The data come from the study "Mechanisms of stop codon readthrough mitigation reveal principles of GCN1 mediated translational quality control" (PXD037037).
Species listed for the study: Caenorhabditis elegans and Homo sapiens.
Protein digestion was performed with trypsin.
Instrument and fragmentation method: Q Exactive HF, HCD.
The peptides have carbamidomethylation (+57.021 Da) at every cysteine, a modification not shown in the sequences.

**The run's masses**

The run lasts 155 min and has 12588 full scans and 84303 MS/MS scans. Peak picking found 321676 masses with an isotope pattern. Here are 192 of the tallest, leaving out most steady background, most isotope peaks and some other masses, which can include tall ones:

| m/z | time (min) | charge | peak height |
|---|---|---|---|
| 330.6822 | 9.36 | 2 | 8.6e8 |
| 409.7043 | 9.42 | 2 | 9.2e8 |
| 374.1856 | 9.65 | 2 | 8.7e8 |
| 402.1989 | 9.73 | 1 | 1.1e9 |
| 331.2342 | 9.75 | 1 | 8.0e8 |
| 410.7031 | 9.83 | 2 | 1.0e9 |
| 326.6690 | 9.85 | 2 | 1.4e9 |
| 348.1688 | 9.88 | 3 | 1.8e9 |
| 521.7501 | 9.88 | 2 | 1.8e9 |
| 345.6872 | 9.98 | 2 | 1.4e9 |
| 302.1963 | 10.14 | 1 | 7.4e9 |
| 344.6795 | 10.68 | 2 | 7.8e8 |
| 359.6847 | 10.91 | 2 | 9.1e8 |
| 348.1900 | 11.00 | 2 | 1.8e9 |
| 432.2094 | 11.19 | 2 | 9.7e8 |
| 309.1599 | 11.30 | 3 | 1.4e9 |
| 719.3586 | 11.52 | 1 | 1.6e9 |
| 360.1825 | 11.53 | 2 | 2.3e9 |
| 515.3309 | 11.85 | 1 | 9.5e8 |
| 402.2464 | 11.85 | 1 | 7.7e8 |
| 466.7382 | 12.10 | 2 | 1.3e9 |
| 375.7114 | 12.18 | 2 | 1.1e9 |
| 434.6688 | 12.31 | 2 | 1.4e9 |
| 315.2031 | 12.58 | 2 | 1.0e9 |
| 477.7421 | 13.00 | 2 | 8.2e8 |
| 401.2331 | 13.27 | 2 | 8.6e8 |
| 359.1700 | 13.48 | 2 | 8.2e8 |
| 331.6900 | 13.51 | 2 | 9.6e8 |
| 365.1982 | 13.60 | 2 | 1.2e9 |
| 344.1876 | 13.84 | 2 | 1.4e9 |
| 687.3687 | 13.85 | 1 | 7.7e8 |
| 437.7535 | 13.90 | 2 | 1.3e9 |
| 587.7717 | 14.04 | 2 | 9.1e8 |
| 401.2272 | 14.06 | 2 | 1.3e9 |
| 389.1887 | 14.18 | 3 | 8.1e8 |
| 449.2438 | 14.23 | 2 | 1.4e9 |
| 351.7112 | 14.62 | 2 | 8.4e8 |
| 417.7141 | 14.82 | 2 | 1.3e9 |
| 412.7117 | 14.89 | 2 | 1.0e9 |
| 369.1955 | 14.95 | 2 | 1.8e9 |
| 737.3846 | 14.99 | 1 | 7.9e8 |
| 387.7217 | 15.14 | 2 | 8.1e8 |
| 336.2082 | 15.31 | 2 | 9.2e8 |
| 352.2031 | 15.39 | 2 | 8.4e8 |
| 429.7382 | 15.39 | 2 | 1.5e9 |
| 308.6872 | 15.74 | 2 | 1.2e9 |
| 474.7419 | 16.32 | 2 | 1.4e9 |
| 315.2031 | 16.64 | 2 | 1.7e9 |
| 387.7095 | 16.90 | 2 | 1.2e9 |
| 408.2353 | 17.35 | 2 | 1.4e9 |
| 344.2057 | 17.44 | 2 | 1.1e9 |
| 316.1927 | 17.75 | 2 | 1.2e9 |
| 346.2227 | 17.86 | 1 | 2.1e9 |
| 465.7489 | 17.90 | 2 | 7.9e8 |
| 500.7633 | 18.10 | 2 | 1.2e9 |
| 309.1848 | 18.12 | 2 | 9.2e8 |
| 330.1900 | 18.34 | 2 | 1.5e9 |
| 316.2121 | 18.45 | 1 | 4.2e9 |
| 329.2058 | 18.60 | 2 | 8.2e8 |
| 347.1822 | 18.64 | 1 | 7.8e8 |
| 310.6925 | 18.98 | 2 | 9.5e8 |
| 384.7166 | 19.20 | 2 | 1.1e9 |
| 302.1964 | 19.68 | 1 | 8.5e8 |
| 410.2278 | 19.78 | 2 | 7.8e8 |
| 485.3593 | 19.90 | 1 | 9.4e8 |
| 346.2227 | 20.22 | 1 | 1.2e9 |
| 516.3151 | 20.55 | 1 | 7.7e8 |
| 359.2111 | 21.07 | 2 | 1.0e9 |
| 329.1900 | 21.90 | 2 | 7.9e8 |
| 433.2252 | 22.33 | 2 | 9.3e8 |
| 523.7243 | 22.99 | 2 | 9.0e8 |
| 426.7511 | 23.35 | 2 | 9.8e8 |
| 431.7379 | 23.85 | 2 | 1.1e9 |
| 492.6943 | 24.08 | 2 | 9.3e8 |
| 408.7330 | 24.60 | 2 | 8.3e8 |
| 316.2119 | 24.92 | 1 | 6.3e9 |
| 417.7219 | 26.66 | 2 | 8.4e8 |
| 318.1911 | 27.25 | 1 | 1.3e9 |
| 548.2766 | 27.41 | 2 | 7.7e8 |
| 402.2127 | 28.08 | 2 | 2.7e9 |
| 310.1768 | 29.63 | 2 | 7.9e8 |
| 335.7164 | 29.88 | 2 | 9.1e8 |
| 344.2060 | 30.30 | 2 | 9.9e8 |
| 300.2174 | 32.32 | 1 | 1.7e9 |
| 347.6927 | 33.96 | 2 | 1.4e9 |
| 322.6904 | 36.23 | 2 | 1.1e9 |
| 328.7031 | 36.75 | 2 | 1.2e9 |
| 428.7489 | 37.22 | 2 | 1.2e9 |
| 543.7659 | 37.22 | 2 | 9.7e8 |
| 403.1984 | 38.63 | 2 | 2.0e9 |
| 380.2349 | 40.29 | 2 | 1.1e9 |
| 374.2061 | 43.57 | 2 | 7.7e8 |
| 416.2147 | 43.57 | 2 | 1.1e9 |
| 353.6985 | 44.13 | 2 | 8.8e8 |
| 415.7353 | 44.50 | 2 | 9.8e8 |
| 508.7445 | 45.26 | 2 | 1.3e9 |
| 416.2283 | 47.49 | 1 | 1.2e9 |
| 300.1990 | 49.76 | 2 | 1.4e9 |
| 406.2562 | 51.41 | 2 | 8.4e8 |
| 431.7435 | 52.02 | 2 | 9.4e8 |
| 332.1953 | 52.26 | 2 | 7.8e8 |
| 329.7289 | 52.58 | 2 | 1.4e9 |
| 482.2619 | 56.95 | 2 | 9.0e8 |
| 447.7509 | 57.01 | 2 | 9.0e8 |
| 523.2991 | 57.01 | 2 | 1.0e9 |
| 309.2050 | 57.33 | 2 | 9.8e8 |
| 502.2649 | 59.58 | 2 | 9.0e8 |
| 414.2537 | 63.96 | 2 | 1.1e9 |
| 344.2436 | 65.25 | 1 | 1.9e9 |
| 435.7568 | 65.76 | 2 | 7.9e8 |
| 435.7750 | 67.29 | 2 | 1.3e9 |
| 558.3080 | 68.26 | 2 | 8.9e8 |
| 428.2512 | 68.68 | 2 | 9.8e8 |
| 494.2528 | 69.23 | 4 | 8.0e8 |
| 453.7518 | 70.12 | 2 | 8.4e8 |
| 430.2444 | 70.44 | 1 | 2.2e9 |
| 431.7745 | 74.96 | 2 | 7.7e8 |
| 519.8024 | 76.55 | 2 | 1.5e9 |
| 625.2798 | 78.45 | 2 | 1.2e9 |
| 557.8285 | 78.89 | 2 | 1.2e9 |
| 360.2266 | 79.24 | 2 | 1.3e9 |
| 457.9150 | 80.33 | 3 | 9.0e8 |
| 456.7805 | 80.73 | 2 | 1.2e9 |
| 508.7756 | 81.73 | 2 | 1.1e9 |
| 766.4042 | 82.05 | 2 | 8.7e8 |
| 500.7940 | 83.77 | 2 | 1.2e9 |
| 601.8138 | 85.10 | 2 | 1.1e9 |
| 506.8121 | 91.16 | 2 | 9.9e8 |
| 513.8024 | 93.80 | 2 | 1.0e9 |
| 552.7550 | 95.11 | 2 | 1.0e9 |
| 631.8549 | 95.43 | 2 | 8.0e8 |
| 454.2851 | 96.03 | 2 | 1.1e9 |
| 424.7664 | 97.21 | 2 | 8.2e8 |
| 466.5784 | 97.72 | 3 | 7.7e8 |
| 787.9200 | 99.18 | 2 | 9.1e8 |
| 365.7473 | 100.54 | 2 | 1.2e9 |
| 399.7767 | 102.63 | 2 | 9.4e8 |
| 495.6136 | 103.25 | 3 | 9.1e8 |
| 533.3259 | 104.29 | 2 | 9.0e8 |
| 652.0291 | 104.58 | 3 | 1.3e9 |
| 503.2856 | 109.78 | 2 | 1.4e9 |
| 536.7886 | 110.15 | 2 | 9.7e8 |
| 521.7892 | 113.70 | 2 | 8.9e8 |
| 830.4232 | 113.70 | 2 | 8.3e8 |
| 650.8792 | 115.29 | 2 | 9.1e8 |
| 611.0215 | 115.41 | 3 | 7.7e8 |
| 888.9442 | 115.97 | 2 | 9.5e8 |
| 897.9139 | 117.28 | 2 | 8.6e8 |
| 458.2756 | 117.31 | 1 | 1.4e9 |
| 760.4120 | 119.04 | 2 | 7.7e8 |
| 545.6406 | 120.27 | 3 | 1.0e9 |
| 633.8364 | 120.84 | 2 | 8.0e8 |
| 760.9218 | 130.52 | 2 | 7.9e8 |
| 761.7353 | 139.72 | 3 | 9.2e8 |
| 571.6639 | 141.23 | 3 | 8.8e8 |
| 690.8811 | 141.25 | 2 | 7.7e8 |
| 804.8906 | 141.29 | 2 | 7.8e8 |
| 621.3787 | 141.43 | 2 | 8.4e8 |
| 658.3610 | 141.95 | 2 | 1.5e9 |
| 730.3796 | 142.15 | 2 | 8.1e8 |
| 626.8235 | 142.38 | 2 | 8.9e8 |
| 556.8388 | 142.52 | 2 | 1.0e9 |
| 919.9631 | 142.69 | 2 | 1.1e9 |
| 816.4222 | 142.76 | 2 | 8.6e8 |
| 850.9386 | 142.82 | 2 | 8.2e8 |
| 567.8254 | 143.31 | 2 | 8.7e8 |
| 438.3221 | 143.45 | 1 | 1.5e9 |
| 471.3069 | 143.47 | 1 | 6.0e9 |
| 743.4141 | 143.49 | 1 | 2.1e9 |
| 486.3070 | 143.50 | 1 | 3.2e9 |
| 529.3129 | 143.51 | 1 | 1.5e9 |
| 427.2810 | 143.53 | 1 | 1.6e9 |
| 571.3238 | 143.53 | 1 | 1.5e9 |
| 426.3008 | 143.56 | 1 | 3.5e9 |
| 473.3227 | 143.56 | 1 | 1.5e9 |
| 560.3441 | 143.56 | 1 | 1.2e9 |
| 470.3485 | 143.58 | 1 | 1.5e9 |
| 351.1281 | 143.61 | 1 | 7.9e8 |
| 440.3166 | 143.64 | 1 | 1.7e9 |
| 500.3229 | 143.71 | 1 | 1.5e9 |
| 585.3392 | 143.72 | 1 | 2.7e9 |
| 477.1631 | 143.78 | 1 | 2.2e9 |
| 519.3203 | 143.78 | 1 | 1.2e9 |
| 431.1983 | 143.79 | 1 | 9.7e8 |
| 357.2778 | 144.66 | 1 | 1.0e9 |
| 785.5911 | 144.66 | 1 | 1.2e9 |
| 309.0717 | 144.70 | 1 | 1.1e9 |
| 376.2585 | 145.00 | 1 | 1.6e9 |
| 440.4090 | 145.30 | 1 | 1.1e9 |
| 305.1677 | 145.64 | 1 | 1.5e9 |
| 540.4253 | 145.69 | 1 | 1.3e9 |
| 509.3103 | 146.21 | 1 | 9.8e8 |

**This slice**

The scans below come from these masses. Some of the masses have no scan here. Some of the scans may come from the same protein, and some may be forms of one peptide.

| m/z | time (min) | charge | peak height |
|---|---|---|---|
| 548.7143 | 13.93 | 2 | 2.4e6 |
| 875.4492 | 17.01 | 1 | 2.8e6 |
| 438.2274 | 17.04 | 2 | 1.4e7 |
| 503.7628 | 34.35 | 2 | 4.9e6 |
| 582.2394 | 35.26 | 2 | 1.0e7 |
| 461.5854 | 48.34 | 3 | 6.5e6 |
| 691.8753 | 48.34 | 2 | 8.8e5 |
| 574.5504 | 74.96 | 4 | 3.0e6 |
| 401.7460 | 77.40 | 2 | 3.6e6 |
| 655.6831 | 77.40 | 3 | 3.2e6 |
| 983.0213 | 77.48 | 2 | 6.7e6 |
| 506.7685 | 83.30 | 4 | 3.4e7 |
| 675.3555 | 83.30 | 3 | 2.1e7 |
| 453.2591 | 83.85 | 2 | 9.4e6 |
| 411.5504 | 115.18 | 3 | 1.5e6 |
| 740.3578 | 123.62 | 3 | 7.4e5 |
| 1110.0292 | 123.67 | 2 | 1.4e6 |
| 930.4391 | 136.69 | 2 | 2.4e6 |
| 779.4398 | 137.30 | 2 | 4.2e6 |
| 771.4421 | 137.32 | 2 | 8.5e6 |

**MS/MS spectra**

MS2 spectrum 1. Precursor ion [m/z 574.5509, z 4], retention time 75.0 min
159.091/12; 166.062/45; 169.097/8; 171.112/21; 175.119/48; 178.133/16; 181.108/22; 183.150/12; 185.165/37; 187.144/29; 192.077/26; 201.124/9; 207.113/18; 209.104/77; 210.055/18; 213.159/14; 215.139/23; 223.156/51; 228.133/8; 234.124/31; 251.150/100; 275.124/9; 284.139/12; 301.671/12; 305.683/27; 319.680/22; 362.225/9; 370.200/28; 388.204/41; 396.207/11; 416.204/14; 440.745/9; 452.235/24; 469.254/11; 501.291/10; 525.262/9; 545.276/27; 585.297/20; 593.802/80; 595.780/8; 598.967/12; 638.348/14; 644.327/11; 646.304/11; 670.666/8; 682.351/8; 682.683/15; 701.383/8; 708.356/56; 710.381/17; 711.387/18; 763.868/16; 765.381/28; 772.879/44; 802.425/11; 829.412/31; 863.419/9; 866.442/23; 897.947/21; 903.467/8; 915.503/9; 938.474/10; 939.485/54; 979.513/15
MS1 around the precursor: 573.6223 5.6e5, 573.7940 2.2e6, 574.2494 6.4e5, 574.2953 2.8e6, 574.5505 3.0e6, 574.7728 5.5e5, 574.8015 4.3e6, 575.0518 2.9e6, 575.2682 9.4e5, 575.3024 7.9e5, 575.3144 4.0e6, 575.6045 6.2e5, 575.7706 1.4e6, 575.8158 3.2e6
Annotated peaks: 159.091 Imm-W; 175.119 y1; 223.156 a2; 251.150 b2; 275.124 int(HH); 284.139 int(PW); 301.671 y5^2; 319.680 b5^2; 370.200 b3-18; 388.204 b3; 396.207 y10^3; 440.745 b7^2; 452.235 y8^2; 469.254 b8^2; 501.291 b4; 545.276 y9^2; 585.297 y10-17^2; 593.802 y10^2; 598.967 y16^3; 638.348 b5; 644.327 y11^2; 682.351 y18^3; 682.683 y18^3+i; 708.356 y13^2; 763.868 y14-18^2; 772.879 y14^2; 802.425 y7; 829.412 y15^2; 897.947 y16^2; 903.467 y8
Interpretation: LHHLHLEGATPWTAEGVRDR
ID confidence: 99%
Source protein: Acetyl-CoA hydrolase (acer-1, Q18599)

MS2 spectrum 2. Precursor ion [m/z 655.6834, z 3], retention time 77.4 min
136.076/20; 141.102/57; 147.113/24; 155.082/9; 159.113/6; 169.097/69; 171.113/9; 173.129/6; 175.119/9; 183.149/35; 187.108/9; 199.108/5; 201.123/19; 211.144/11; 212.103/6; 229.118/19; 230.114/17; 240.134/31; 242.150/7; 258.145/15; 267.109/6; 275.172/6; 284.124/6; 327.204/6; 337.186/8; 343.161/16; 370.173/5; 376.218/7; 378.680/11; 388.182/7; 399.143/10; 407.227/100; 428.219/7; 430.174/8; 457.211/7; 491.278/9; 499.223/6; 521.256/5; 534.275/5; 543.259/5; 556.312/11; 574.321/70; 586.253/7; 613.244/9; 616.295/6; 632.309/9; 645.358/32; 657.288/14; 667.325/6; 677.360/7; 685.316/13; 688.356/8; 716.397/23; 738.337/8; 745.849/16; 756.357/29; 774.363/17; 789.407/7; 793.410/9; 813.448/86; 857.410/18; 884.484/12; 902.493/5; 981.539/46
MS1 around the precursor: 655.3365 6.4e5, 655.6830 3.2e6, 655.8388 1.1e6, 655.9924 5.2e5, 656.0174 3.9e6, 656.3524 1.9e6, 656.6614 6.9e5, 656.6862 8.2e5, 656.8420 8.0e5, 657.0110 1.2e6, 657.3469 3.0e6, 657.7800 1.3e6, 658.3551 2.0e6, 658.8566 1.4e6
Annotated peaks: 141.102 int(AP-28); 147.113 y1; 169.097 int(AP); 171.113 int(PT-28); 183.149 int(PI-28); 199.108 int(PT); 201.123 a2; 211.144 int(PI); 212.103 int(TQ-18); 229.118 b2; 230.114 int(TQ); 240.134 int(APA); 258.145 y2-17; 275.172 y2; 337.186 int(PAPA); 376.218 y3; 388.182 int(STQA); 407.227 y8^2; 491.278 y10^2; 556.312 y5-18; 574.321 y5; 616.295 b6; 645.358 y6; 685.316 b7-18; 716.397 y7; 756.357 b8-18; 774.363 b8; 813.448 y8; 884.484 y9; 981.539 y10
Interpretation: VESTQASAPIPAPAAPTTQK
ID confidence: 99%
Source protein: Ribosome-binding protein 1 (tcc-1, Q9GRZ9)

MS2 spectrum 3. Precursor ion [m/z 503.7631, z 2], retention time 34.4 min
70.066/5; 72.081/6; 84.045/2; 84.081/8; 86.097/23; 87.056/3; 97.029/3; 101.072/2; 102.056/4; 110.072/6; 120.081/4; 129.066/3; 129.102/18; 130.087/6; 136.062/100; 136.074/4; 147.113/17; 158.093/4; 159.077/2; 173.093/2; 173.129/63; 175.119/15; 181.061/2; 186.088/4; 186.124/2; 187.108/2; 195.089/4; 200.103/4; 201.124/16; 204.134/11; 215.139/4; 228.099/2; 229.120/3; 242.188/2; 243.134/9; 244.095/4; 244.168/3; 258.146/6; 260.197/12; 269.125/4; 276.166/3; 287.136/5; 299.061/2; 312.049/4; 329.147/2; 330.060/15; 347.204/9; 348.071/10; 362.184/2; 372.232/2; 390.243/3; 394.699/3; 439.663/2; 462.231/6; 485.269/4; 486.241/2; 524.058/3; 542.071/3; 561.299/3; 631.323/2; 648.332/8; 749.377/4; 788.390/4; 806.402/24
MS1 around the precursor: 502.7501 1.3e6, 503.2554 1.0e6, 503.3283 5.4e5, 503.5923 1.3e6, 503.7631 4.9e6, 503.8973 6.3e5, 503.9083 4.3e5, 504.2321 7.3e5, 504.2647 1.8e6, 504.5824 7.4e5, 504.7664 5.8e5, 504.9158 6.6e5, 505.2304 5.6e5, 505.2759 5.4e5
Annotated peaks: 72.081 Imm-V; 86.097 Imm-L/I; 158.093 y1-17; 173.129 a2; 175.119 y1; 201.124 b2; 258.146 b3; 347.204 y3; 394.699 y8-18^2; 462.231 y4; 561.299 y5; 648.332 y6; 749.377 y7; 788.390 y8-18; 806.402 y8
Interpretation: SLGTSVDTAR
ID confidence: 99%
Source protein: Acetyl-CoA hydrolase (acer-1, Q18599)

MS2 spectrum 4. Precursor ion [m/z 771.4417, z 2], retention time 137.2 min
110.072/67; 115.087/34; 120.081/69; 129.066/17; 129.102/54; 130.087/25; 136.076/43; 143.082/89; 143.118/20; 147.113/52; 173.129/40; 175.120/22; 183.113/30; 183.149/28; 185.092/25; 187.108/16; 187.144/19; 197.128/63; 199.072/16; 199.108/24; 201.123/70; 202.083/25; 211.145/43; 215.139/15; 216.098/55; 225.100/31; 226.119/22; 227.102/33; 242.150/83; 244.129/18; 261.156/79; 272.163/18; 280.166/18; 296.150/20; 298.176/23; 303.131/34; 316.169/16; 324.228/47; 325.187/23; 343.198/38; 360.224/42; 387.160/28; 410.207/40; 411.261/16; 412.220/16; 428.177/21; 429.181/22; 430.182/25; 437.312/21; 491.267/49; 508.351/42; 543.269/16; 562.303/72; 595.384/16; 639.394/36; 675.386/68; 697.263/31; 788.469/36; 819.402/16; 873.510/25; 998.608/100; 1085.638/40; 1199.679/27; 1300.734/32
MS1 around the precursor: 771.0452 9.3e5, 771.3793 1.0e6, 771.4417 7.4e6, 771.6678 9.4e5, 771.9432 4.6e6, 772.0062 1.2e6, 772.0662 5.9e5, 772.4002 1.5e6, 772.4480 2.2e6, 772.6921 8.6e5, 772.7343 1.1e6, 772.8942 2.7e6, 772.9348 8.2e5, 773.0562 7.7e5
Annotated peaks: 115.087 a2; 129.102 y1-18; 130.087 y1-17; 143.082 b2; 147.113 y1; 242.150 b3; 244.129 y2-17; 261.156 y2; 272.163 int(AVT); 280.166 int(SPL-18); 298.176 int(SPL); 303.131 int(TNS); 316.169 int(IAM); 324.228 int(PLI); 325.187 b4-18; 343.198 b4; 360.224 y3; 411.261 int(SPLI); 412.220 int(NSPL); 437.312 int(PLII); 491.267 y4; 508.351 int(PLIIA); 562.303 y5; 639.394 int(PLIIAM); 675.386 y6; 788.469 y7; 998.608 y9; 1085.638 y10; 1199.679 y11; 1300.734 y12
Interpretation: AAVTNSPLIIAMVNK
ID confidence: 99%
Source protein: Acetyl-CoA hydrolase (acer-1, Q18599)

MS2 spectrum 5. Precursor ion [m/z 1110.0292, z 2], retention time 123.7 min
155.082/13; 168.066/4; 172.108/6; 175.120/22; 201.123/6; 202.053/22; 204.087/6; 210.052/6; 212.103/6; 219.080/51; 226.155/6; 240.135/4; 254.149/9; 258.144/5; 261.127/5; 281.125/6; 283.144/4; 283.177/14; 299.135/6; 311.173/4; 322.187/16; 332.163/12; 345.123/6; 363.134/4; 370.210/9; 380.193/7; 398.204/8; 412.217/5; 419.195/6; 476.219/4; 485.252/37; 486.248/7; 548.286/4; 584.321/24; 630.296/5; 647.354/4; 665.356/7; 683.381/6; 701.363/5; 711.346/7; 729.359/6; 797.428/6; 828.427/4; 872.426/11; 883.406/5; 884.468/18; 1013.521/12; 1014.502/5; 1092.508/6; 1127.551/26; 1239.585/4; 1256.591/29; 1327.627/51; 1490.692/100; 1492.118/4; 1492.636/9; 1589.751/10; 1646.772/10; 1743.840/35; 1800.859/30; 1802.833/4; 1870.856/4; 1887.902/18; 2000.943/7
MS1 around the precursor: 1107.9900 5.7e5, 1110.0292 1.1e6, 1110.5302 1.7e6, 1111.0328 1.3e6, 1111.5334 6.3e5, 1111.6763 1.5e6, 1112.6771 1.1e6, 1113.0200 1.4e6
Annotated peaks: 155.082 b2-64; 175.120 y1; 201.123 int(LS); 212.103 int(GPG); 219.080 b2; 240.135 int(LSG-18); 254.149 int(PGV); 258.144 int(LSG); 261.127 int(M[Oxidation]L); 299.135 int(SGPG); 311.173 int(GPGV); 322.187 y2; 332.163 b3; 412.217 b5-64; 419.195 b4; 476.219 b5; 485.252 y3; 584.321 y4; 630.296 b7; 683.381 y5; 701.363 a8; 711.346 b8-18; 729.359 b8; 797.428 y6; 828.427 b9-64; 872.426 y15^2; 884.468 y7; 1013.521 y8; 1092.508 b11; 1127.551 y9; 1239.585 y10-17; 1256.591 y10; 1327.627 y11; 1490.692 y12; 1589.751 y13; 1646.772 y14; 1743.840 y15; 1800.859 y16; 1870.856 y17-17; 1887.902 y17; 2000.943 y18
Interpretation: AM[Oxidation]LSGPGVYAENESNVVYFR
ID confidence: 99%
Source protein: Elongin-C (elc-1, Q9BKS1)

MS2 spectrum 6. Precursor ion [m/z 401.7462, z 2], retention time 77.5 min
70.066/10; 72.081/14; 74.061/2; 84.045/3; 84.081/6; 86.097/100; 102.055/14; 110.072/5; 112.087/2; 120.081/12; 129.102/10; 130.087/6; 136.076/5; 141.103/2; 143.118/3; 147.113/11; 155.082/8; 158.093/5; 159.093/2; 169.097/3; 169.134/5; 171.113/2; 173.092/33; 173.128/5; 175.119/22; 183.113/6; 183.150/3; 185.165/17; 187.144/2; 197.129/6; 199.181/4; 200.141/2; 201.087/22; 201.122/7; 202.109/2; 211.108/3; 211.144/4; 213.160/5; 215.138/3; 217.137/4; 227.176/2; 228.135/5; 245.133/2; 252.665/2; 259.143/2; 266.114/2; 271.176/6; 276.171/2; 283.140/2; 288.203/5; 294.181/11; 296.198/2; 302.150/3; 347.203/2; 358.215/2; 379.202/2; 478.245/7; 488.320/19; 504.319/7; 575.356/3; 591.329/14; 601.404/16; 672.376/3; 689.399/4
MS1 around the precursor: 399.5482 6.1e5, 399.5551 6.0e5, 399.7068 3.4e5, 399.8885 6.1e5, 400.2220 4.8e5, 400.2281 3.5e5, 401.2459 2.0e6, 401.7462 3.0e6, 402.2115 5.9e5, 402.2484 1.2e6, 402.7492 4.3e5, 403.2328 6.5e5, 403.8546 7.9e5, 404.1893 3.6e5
Annotated peaks: 70.066 Imm-P; 84.081 Imm-K-17; 86.097 Imm-L/I; 120.081 Imm-F; 129.102 y1-18; 130.087 y1-17; 147.113 y1; 200.141 a2; 211.108 b2-17; 228.135 b2; 252.665 y4^2; 271.176 a3; 276.171 y2-18; 283.140 int(NAP); 294.181 y2; 358.215 int(PIF); 379.202 b4-17; 504.319 y4; 575.356 y5; 672.376 y6-17; 689.399 y6
Interpretation: LNAPIFK
ID confidence: 99%
Source protein: phospholipase A2 (ipla-3, G5EGD6)

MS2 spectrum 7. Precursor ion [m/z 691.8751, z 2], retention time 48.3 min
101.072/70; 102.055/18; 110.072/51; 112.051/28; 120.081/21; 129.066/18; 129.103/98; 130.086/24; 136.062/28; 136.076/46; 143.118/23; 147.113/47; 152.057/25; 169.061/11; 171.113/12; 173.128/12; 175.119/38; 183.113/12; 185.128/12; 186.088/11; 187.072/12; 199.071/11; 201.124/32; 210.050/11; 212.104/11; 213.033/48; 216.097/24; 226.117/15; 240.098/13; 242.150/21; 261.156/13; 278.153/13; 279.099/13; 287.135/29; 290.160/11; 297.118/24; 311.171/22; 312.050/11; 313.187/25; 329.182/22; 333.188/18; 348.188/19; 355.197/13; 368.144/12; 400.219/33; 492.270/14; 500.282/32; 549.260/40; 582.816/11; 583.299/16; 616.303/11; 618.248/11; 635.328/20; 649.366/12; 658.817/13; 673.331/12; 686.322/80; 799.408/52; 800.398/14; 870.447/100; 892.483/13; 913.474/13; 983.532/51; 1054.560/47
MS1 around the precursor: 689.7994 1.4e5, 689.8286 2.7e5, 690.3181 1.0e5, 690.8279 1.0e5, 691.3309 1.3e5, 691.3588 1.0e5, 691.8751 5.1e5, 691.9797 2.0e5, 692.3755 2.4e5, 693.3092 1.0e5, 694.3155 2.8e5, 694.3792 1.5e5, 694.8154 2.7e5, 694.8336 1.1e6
Annotated peaks: 101.072 Imm-Q; 102.055 Imm-E; 110.072 Imm-H; 173.128 a2; 175.119 y1; 183.113 b2-18; 185.128 int(AL); 201.124 b2; 216.097 int(SQ); 287.135 int(SQA); 311.171 b3-18; 313.187 int(QAL); 329.182 b3; 333.188 y3; 400.219 b4; 492.270 y9^2; 549.260 y5; 582.816 y11-18^2; 583.299 y11-17^2; 635.328 y12^2; 686.322 y6; 799.408 y7; 870.447 y8; 983.532 y9; 1054.560 y10
Interpretation: LSQALALHSESAR
ID confidence: 99%
Source protein: Ufm1-specific protease (odr-8, Q94218)

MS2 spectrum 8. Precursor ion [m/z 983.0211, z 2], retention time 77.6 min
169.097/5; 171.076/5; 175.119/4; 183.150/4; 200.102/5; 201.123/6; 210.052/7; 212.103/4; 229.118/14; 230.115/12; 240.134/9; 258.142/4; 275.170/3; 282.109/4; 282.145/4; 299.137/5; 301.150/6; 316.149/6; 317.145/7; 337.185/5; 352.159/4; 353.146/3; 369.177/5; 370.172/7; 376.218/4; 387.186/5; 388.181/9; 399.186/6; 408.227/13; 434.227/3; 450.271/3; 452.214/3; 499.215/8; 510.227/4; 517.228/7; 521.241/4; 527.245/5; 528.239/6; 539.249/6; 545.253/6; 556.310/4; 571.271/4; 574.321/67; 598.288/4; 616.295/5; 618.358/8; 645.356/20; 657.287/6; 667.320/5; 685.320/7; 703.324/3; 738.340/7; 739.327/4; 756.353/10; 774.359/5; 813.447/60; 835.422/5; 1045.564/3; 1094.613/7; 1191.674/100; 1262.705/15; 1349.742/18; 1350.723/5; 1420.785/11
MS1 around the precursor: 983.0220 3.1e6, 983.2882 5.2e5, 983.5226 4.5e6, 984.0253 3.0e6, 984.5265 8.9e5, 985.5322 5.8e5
Same neutral mass as scan 2, in a different charge state and at about the same time. The peaks in common include that scan's b2, b6, b8, y2, y3, y5, y6 and y8.
Annotated peaks: 169.097 int(AP); 200.102 int(QA); 201.123 a2; 212.103 int(TQ-18); 229.118 b2; 230.115 int(TQ); 240.134 int(APA); 258.142 y2-17; 275.170 y2; 299.137 int(STQ-18); 301.150 int(TQA); 316.149 b3; 317.145 int(STQ); 337.185 int(PAPA); 376.218 y3; 388.181 int(STQA); 399.186 b4-18; 408.227 int(PAPAA); 527.245 b5-18; 545.253 b5; 556.310 y5-18; 574.321 y5; 598.288 b6-18; 616.295 b6; 645.356 y6; 685.320 b7-18; 703.324 b7; 756.353 b8-18; 774.359 b8; 813.447 y8; 1094.613 y11; 1191.674 y12; 1262.705 y13; 1349.742 y14; 1420.785 y15
Interpretation: VESTQASAPIPAPAAPTTQK
ID confidence: 99%
Source protein: Ribosome-binding protein 1 (tcc-1, Q9GRZ9)

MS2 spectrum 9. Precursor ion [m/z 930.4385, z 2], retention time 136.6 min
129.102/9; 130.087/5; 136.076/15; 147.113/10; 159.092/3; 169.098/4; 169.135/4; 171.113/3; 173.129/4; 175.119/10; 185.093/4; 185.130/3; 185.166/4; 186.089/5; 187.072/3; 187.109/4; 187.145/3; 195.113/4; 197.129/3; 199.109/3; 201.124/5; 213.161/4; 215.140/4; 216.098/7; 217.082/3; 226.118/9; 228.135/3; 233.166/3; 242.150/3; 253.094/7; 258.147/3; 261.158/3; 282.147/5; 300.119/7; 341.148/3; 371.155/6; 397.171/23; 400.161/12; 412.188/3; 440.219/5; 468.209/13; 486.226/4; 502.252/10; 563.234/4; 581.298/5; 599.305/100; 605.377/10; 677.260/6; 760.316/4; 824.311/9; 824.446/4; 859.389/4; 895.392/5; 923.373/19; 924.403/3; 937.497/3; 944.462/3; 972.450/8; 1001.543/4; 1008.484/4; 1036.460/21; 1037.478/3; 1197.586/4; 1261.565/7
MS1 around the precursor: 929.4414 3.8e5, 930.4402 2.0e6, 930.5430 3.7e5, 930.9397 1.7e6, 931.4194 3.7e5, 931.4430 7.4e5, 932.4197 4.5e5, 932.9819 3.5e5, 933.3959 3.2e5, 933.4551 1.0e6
Annotated peaks: 136.076 Imm-Y; 185.093 int(PS); 185.130 y2-18; 185.166 int(VL-28); 187.072 int(DA); 195.113 int(PP); 213.161 int(VL); 226.118 int(PQ); 253.094 b2; 282.147 int(PPS); 300.119 int(PSD); 371.155 int(PSDA); 397.171 int(PPSD); 400.161 b3; 468.209 int(PPSDA); 502.252 y5; 563.234 b4; 581.298 y6-18; 599.305 y6; 677.260 b5; 824.311 b6; 923.373 b7; 937.497 y9; 1036.460 b8; 1261.565 b10
Interpretation: DHFYNM[Oxidation]VLPQPPSDAI
ID confidence: 99%
Source protein: Ufm1-specific protease (odr-8, Q94218)

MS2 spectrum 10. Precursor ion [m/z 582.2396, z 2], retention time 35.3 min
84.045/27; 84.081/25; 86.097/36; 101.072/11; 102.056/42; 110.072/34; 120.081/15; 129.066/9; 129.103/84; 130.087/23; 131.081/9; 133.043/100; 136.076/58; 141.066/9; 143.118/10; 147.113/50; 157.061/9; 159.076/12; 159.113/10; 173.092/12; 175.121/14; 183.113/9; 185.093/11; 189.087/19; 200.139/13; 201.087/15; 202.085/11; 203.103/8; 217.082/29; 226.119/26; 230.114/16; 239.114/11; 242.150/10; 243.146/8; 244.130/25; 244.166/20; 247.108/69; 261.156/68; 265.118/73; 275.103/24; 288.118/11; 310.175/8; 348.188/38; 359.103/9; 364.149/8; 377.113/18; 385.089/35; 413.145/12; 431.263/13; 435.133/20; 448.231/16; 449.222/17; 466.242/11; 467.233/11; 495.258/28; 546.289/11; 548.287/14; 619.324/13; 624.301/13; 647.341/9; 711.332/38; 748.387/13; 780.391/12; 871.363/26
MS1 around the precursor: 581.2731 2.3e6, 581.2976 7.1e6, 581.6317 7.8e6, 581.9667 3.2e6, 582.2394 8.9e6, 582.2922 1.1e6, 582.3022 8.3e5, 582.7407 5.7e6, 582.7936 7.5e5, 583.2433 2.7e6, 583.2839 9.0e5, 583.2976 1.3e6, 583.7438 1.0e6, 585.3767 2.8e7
Annotated peaks: 84.045 Imm-E-18; 84.081 Imm-K-17; 102.056 a1; 120.081 Imm-F; 129.103 y1-18; 130.087 y1-17; 133.043 Imm-C(cam); 136.076 Imm-Y; 147.113 y1; 243.146 y2-18; 244.130 y2-17; 261.156 y2; 265.118 a2; 275.103 b2-18; 348.188 y3; 359.103 int(CSE-18); 364.149 int(SEF); 377.113 int(CSE); 435.133 b3-18; 495.258 y4; 624.301 y5; 711.332 y6; 871.363 y7
Interpretation: EYCSEFSNK
ID confidence: 99%
Source protein: Thioredoxin domain-containing protein (sco-1, Q17557)

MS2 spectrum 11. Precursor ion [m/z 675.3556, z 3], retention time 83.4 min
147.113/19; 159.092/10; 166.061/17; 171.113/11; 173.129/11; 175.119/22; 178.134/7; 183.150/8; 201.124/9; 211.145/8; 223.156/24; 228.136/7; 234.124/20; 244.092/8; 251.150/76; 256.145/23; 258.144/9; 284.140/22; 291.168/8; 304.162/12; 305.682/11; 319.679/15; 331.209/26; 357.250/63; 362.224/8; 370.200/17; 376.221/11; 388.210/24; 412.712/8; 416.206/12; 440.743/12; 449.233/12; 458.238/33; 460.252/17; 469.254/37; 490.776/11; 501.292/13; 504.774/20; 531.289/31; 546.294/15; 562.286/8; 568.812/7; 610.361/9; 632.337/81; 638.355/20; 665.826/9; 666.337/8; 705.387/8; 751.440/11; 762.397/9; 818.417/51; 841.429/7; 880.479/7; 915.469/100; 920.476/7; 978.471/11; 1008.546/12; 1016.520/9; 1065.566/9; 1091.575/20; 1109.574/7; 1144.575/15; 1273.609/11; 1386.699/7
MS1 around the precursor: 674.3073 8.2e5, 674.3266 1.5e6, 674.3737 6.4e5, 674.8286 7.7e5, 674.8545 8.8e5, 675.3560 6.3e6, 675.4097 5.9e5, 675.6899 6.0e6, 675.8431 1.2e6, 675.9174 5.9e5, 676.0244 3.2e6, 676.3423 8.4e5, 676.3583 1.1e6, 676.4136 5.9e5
Compared with scan 1, this peptide measures about 271.13 Da lighter. Recurring here: scan 1's b2, b3, b4, b5, b5^2, b7^2, b8^2 and y1. Shifted by that mass, divided by the ion's charge: that scan's y7 to 531.289 (y5 here), y8 to 632.337 (y6 here), y10^2 to 458.238 (y8^2 here).
Annotated peaks: 159.092 Imm-W; 175.119 y1; 223.156 a2; 251.150 b2; 256.145 int(PW-28); 284.140 int(PW); 319.679 b5^2; 331.209 y3; 370.200 b3-18; 376.221 b6^2; 388.210 b3; 440.743 b7^2; 449.233 y8-18^2; 458.238 y8^2; 460.252 y4; 469.254 b8^2; 501.292 b4; 504.774 b9^2; 531.289 y5; 546.294 b10-18^2; 610.361 a5; 632.337 y6; 638.355 b5; 751.440 b6; 818.417 y7; 880.479 b7; 915.469 y8; 1008.546 b9; 1016.520 y9; 1091.575 b10-18; 1144.575 y11; 1273.609 y12; 1386.699 y13
Interpretation: LHHLHLEGATPWTAEGVR
ID confidence: 99%
Source protein: Acetyl-CoA hydrolase (acer-1, Q18599)
Probable co-eluting peptide: GLSLSETVGSGDVK, charge 2, m/z 674.85; its peaks: 147.113 y1; 171.113 b2; 258.144 b3; 562.286 y6; 762.397 y8; 978.471 y10

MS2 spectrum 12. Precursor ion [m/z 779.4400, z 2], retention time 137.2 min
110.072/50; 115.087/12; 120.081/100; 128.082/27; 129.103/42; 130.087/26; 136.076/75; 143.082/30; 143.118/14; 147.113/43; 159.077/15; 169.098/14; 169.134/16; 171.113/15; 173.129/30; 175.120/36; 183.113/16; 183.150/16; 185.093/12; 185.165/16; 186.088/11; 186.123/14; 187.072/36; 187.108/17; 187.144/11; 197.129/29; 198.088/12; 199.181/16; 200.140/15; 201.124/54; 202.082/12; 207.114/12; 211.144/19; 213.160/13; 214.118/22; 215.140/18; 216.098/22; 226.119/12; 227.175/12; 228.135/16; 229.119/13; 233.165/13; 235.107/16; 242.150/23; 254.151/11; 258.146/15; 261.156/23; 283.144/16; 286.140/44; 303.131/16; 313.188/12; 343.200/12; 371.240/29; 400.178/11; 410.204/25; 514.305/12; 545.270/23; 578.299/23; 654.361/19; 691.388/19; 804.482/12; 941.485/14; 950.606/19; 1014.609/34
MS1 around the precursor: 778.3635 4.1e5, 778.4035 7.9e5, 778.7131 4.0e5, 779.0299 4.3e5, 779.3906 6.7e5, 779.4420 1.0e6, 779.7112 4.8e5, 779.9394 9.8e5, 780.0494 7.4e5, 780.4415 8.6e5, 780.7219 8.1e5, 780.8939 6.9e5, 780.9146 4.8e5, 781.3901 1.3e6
Compared with scan 4, the neutral mass is about 16.00 Da heavier. The peaks in common include that scan's b2, b3, b4, y1 and y2. Moved by the same mass: scan 4's y5 to 578.299, y6 to 691.388, y9 to 1014.609.
Annotated peaks: 115.087 a2; 129.103 y1-18; 130.087 y1-17; 143.082 b2; 147.113 y1; 242.150 b3; 261.156 y2; 343.200 b4; 578.299 y5; 691.388 y6; 950.606 y9-64; 1014.609 y9
Interpretation: AAVTNSPLIIAM[Oxidation]VNK
ID confidence: 99%
Source protein: Acetyl-CoA hydrolase (acer-1, Q18599)

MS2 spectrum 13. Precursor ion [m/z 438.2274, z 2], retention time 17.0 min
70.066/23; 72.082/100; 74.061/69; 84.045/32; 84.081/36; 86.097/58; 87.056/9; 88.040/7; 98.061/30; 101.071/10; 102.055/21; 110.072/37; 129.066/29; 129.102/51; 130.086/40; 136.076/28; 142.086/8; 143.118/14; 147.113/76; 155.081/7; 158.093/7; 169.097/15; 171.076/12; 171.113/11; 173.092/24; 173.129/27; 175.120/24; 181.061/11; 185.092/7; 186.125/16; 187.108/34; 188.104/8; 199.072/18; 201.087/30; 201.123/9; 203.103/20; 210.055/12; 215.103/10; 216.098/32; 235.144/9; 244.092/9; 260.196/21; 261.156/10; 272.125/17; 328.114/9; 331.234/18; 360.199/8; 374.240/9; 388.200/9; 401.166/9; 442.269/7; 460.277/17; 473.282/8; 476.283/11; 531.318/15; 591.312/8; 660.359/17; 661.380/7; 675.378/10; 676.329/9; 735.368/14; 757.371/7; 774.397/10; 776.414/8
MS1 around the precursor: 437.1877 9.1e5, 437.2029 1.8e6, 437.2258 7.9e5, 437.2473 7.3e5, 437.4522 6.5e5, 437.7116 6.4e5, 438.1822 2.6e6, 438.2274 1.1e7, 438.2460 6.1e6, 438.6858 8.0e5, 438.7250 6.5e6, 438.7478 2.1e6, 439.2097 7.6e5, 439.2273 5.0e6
Annotated peaks: 74.061 a1; 84.045 Imm-E-18; 84.081 Imm-K-17; 86.097 Imm-L/I; 87.056 Imm-N; 102.055 Imm-E; 129.102 y1-18; 130.086 y1-17; 147.113 y1; 188.104 a2; 199.072 b2-17; 216.098 b2; 260.196 y2; 272.125 int(AEA); 328.114 b3-17; 331.234 y3; 401.166 int(EAEA); 442.269 y4-18; 460.277 y4; 531.318 y5; 660.359 y6; 757.371 y7-17; 774.397 y7
Interpretation: TNEAEAIK
ID confidence: 99%
Source protein: Ubiquitin-conjugating enzyme E2 13 (ubc-13, Q95XX0)

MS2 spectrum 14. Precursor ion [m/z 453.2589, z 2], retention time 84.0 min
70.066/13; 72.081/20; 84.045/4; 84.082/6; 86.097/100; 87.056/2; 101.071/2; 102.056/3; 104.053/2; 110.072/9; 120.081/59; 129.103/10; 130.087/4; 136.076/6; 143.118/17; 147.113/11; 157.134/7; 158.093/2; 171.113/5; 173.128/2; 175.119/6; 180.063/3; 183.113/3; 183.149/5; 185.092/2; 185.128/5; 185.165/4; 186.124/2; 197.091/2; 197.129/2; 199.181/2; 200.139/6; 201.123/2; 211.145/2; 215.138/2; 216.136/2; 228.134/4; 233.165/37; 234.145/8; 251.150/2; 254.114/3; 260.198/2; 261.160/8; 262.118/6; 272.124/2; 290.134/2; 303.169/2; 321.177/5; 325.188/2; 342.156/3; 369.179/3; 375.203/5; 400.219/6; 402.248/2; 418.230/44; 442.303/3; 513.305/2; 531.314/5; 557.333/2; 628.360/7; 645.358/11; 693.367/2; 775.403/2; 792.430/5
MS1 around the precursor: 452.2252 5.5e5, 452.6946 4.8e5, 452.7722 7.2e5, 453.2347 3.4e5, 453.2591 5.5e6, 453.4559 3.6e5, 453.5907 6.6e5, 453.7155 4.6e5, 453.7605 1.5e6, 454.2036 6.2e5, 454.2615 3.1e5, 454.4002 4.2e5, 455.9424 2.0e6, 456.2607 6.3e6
Annotated peaks: 70.066 Imm-P; 84.082 Imm-K-17; 86.097 Imm-L/I; 87.056 Imm-N; 120.081 Imm-F; 129.103 y1-18; 130.087 y1-17; 147.113 y1; 183.149 int(LP-28); 185.092 int(PS); 200.139 int(NL-28); 211.145 int(LP); 216.136 y2-18; 228.134 int(NL); 233.165 a2; 234.145 y2; 254.114 int(PSS-18); 261.160 b2; 262.118 int(FN); 272.124 int(PSS); 303.169 y3-18; 321.177 y3; 325.188 int(NLP); 375.203 b3; 400.219 y4-18; 418.230 y4; 513.305 y5-18; 531.314 y5; 645.358 y6; 775.403 y7-17; 792.430 y7
Interpretation: LFNLPSSK
ID confidence: 99%
Source protein: Ufm1-specific protease (odr-8, Q94218)

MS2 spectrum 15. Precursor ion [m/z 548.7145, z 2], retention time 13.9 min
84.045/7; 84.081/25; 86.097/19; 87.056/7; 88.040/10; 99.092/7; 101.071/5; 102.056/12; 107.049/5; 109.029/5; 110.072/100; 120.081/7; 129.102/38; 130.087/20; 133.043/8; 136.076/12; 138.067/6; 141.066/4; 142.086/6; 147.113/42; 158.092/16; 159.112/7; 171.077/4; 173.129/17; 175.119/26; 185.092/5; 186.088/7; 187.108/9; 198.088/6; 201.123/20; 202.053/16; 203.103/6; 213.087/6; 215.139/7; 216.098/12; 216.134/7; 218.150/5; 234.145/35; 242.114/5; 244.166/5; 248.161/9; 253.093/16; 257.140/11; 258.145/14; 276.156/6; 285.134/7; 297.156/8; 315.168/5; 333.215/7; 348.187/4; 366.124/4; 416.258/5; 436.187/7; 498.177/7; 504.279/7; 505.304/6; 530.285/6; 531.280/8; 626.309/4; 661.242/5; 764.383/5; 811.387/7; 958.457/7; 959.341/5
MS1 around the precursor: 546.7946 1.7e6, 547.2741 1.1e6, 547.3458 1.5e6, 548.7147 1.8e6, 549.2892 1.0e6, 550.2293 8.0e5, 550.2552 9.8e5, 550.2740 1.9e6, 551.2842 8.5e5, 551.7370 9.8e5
Annotated peaks: 84.045 Imm-E-18; 84.081 Imm-K-17; 87.056 Imm-N; 88.040 Imm-D; 102.056 Imm-E; 110.072 Imm-H; 129.102 y1-18; 130.087 y1-17; 133.043 Imm-C(cam); 136.076 Imm-Y; 147.113 y1; 253.093 b2; 258.145 y2-18; 276.156 y2; 366.124 b3-18; 436.187 y3; 498.177 b4; 661.242 b5
Interpretation: HDMNYCEK
ID confidence: 99%
Source protein: Uncharacterized protein ZK1320.3 (ZK1320.3, Q09365)

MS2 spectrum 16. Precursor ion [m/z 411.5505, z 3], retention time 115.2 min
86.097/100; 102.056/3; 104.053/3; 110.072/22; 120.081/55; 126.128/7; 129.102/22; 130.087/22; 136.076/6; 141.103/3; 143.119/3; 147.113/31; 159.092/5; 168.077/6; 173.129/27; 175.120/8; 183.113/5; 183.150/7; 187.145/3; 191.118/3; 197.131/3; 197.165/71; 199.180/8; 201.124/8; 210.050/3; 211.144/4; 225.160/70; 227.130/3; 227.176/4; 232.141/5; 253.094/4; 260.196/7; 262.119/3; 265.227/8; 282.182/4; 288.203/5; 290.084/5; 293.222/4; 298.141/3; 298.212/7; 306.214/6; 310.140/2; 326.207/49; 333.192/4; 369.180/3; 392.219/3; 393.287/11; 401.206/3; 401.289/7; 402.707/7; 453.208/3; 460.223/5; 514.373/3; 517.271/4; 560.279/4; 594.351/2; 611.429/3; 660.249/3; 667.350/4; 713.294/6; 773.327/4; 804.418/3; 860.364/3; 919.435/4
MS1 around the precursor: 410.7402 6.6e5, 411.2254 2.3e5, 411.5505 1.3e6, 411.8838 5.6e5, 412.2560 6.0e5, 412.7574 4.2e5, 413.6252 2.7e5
Annotated peaks: 86.097 Imm-L/I; 102.056 Imm-E; 104.053 Imm-M; 110.072 Imm-H; 120.081 Imm-F; 129.102 y1-18; 130.087 y1-17; 147.113 y1; 173.129 a2; 183.113 b2-18; 201.124 b2; 253.094 int(DH); 260.196 y2; 402.707 y6^2; 453.208 int(SLDH); 460.223 y7^2; 560.279 y9^2; 667.350 y5; 804.418 y6; 919.435 y7
Interpretation: LSLDHMEFLK
ID confidence: 99%
Source protein: MAGE domain-containing protein (mage-1, O01549)

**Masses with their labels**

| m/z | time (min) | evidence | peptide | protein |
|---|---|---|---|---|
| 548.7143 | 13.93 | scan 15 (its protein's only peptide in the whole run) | HDMNYCEK | ZK1320.3 (rests on one peptide) |
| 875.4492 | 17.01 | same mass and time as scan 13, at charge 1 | TNEAEAIK | ubc-13 |
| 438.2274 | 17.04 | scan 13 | TNEAEAIK | ubc-13 |
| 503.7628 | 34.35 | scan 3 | SLGTSVDTAR | acer-1 |
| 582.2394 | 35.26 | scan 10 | EYCSEFSNK | sco-1 |
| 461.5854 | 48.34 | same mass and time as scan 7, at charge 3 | LSQALALHSESAR | odr-8 |
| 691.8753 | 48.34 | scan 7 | LSQALALHSESAR | odr-8 |
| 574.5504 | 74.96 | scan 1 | LHHLHLEGATPWTAEGVRDR | acer-1 |
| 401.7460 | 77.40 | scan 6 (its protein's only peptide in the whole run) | LNAPIFK | ipla-3 (rests on one peptide) |
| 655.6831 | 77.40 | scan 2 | VESTQASAPIPAPAAPTTQK | tcc-1 |
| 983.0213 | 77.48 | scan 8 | VESTQASAPIPAPAAPTTQK | tcc-1 |
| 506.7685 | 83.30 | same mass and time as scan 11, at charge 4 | LHHLHLEGATPWTAEGVR | acer-1 |
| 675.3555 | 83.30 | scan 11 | LHHLHLEGATPWTAEGVR | acer-1 |
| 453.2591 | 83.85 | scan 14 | LFNLPSSK | odr-8 |
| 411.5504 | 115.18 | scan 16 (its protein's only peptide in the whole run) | LSLDHMEFLK | mage-1 (rests on one peptide) |
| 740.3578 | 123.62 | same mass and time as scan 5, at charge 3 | AM[Oxidation]LSGPGVYAENESNVVYFR | elc-1 |
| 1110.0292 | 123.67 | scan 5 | AM[Oxidation]LSGPGVYAENESNVVYFR | elc-1 |
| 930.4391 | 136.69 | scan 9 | DHFYNM[Oxidation]VLPQPPSDAI | odr-8 |
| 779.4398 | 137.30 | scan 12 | AAVTNSPLIIAM[Oxidation]VNK | acer-1 |
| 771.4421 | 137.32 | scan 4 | AAVTNSPLIIAMVNK | acer-1 |

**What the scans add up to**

- Scans 1, 3, 4, 11 and 12: 4 peptides of Acetyl-CoA hydrolase (acer-1, Q18599). These scans cover residues 86-105 and 164-188 of its 471 residues.
- Scans 7, 9 and 14: 3 peptides of Ufm1-specific protease (odr-8, Q94218). These scans cover residues 350-357, 362-374 and 574-589 of its 589 residues.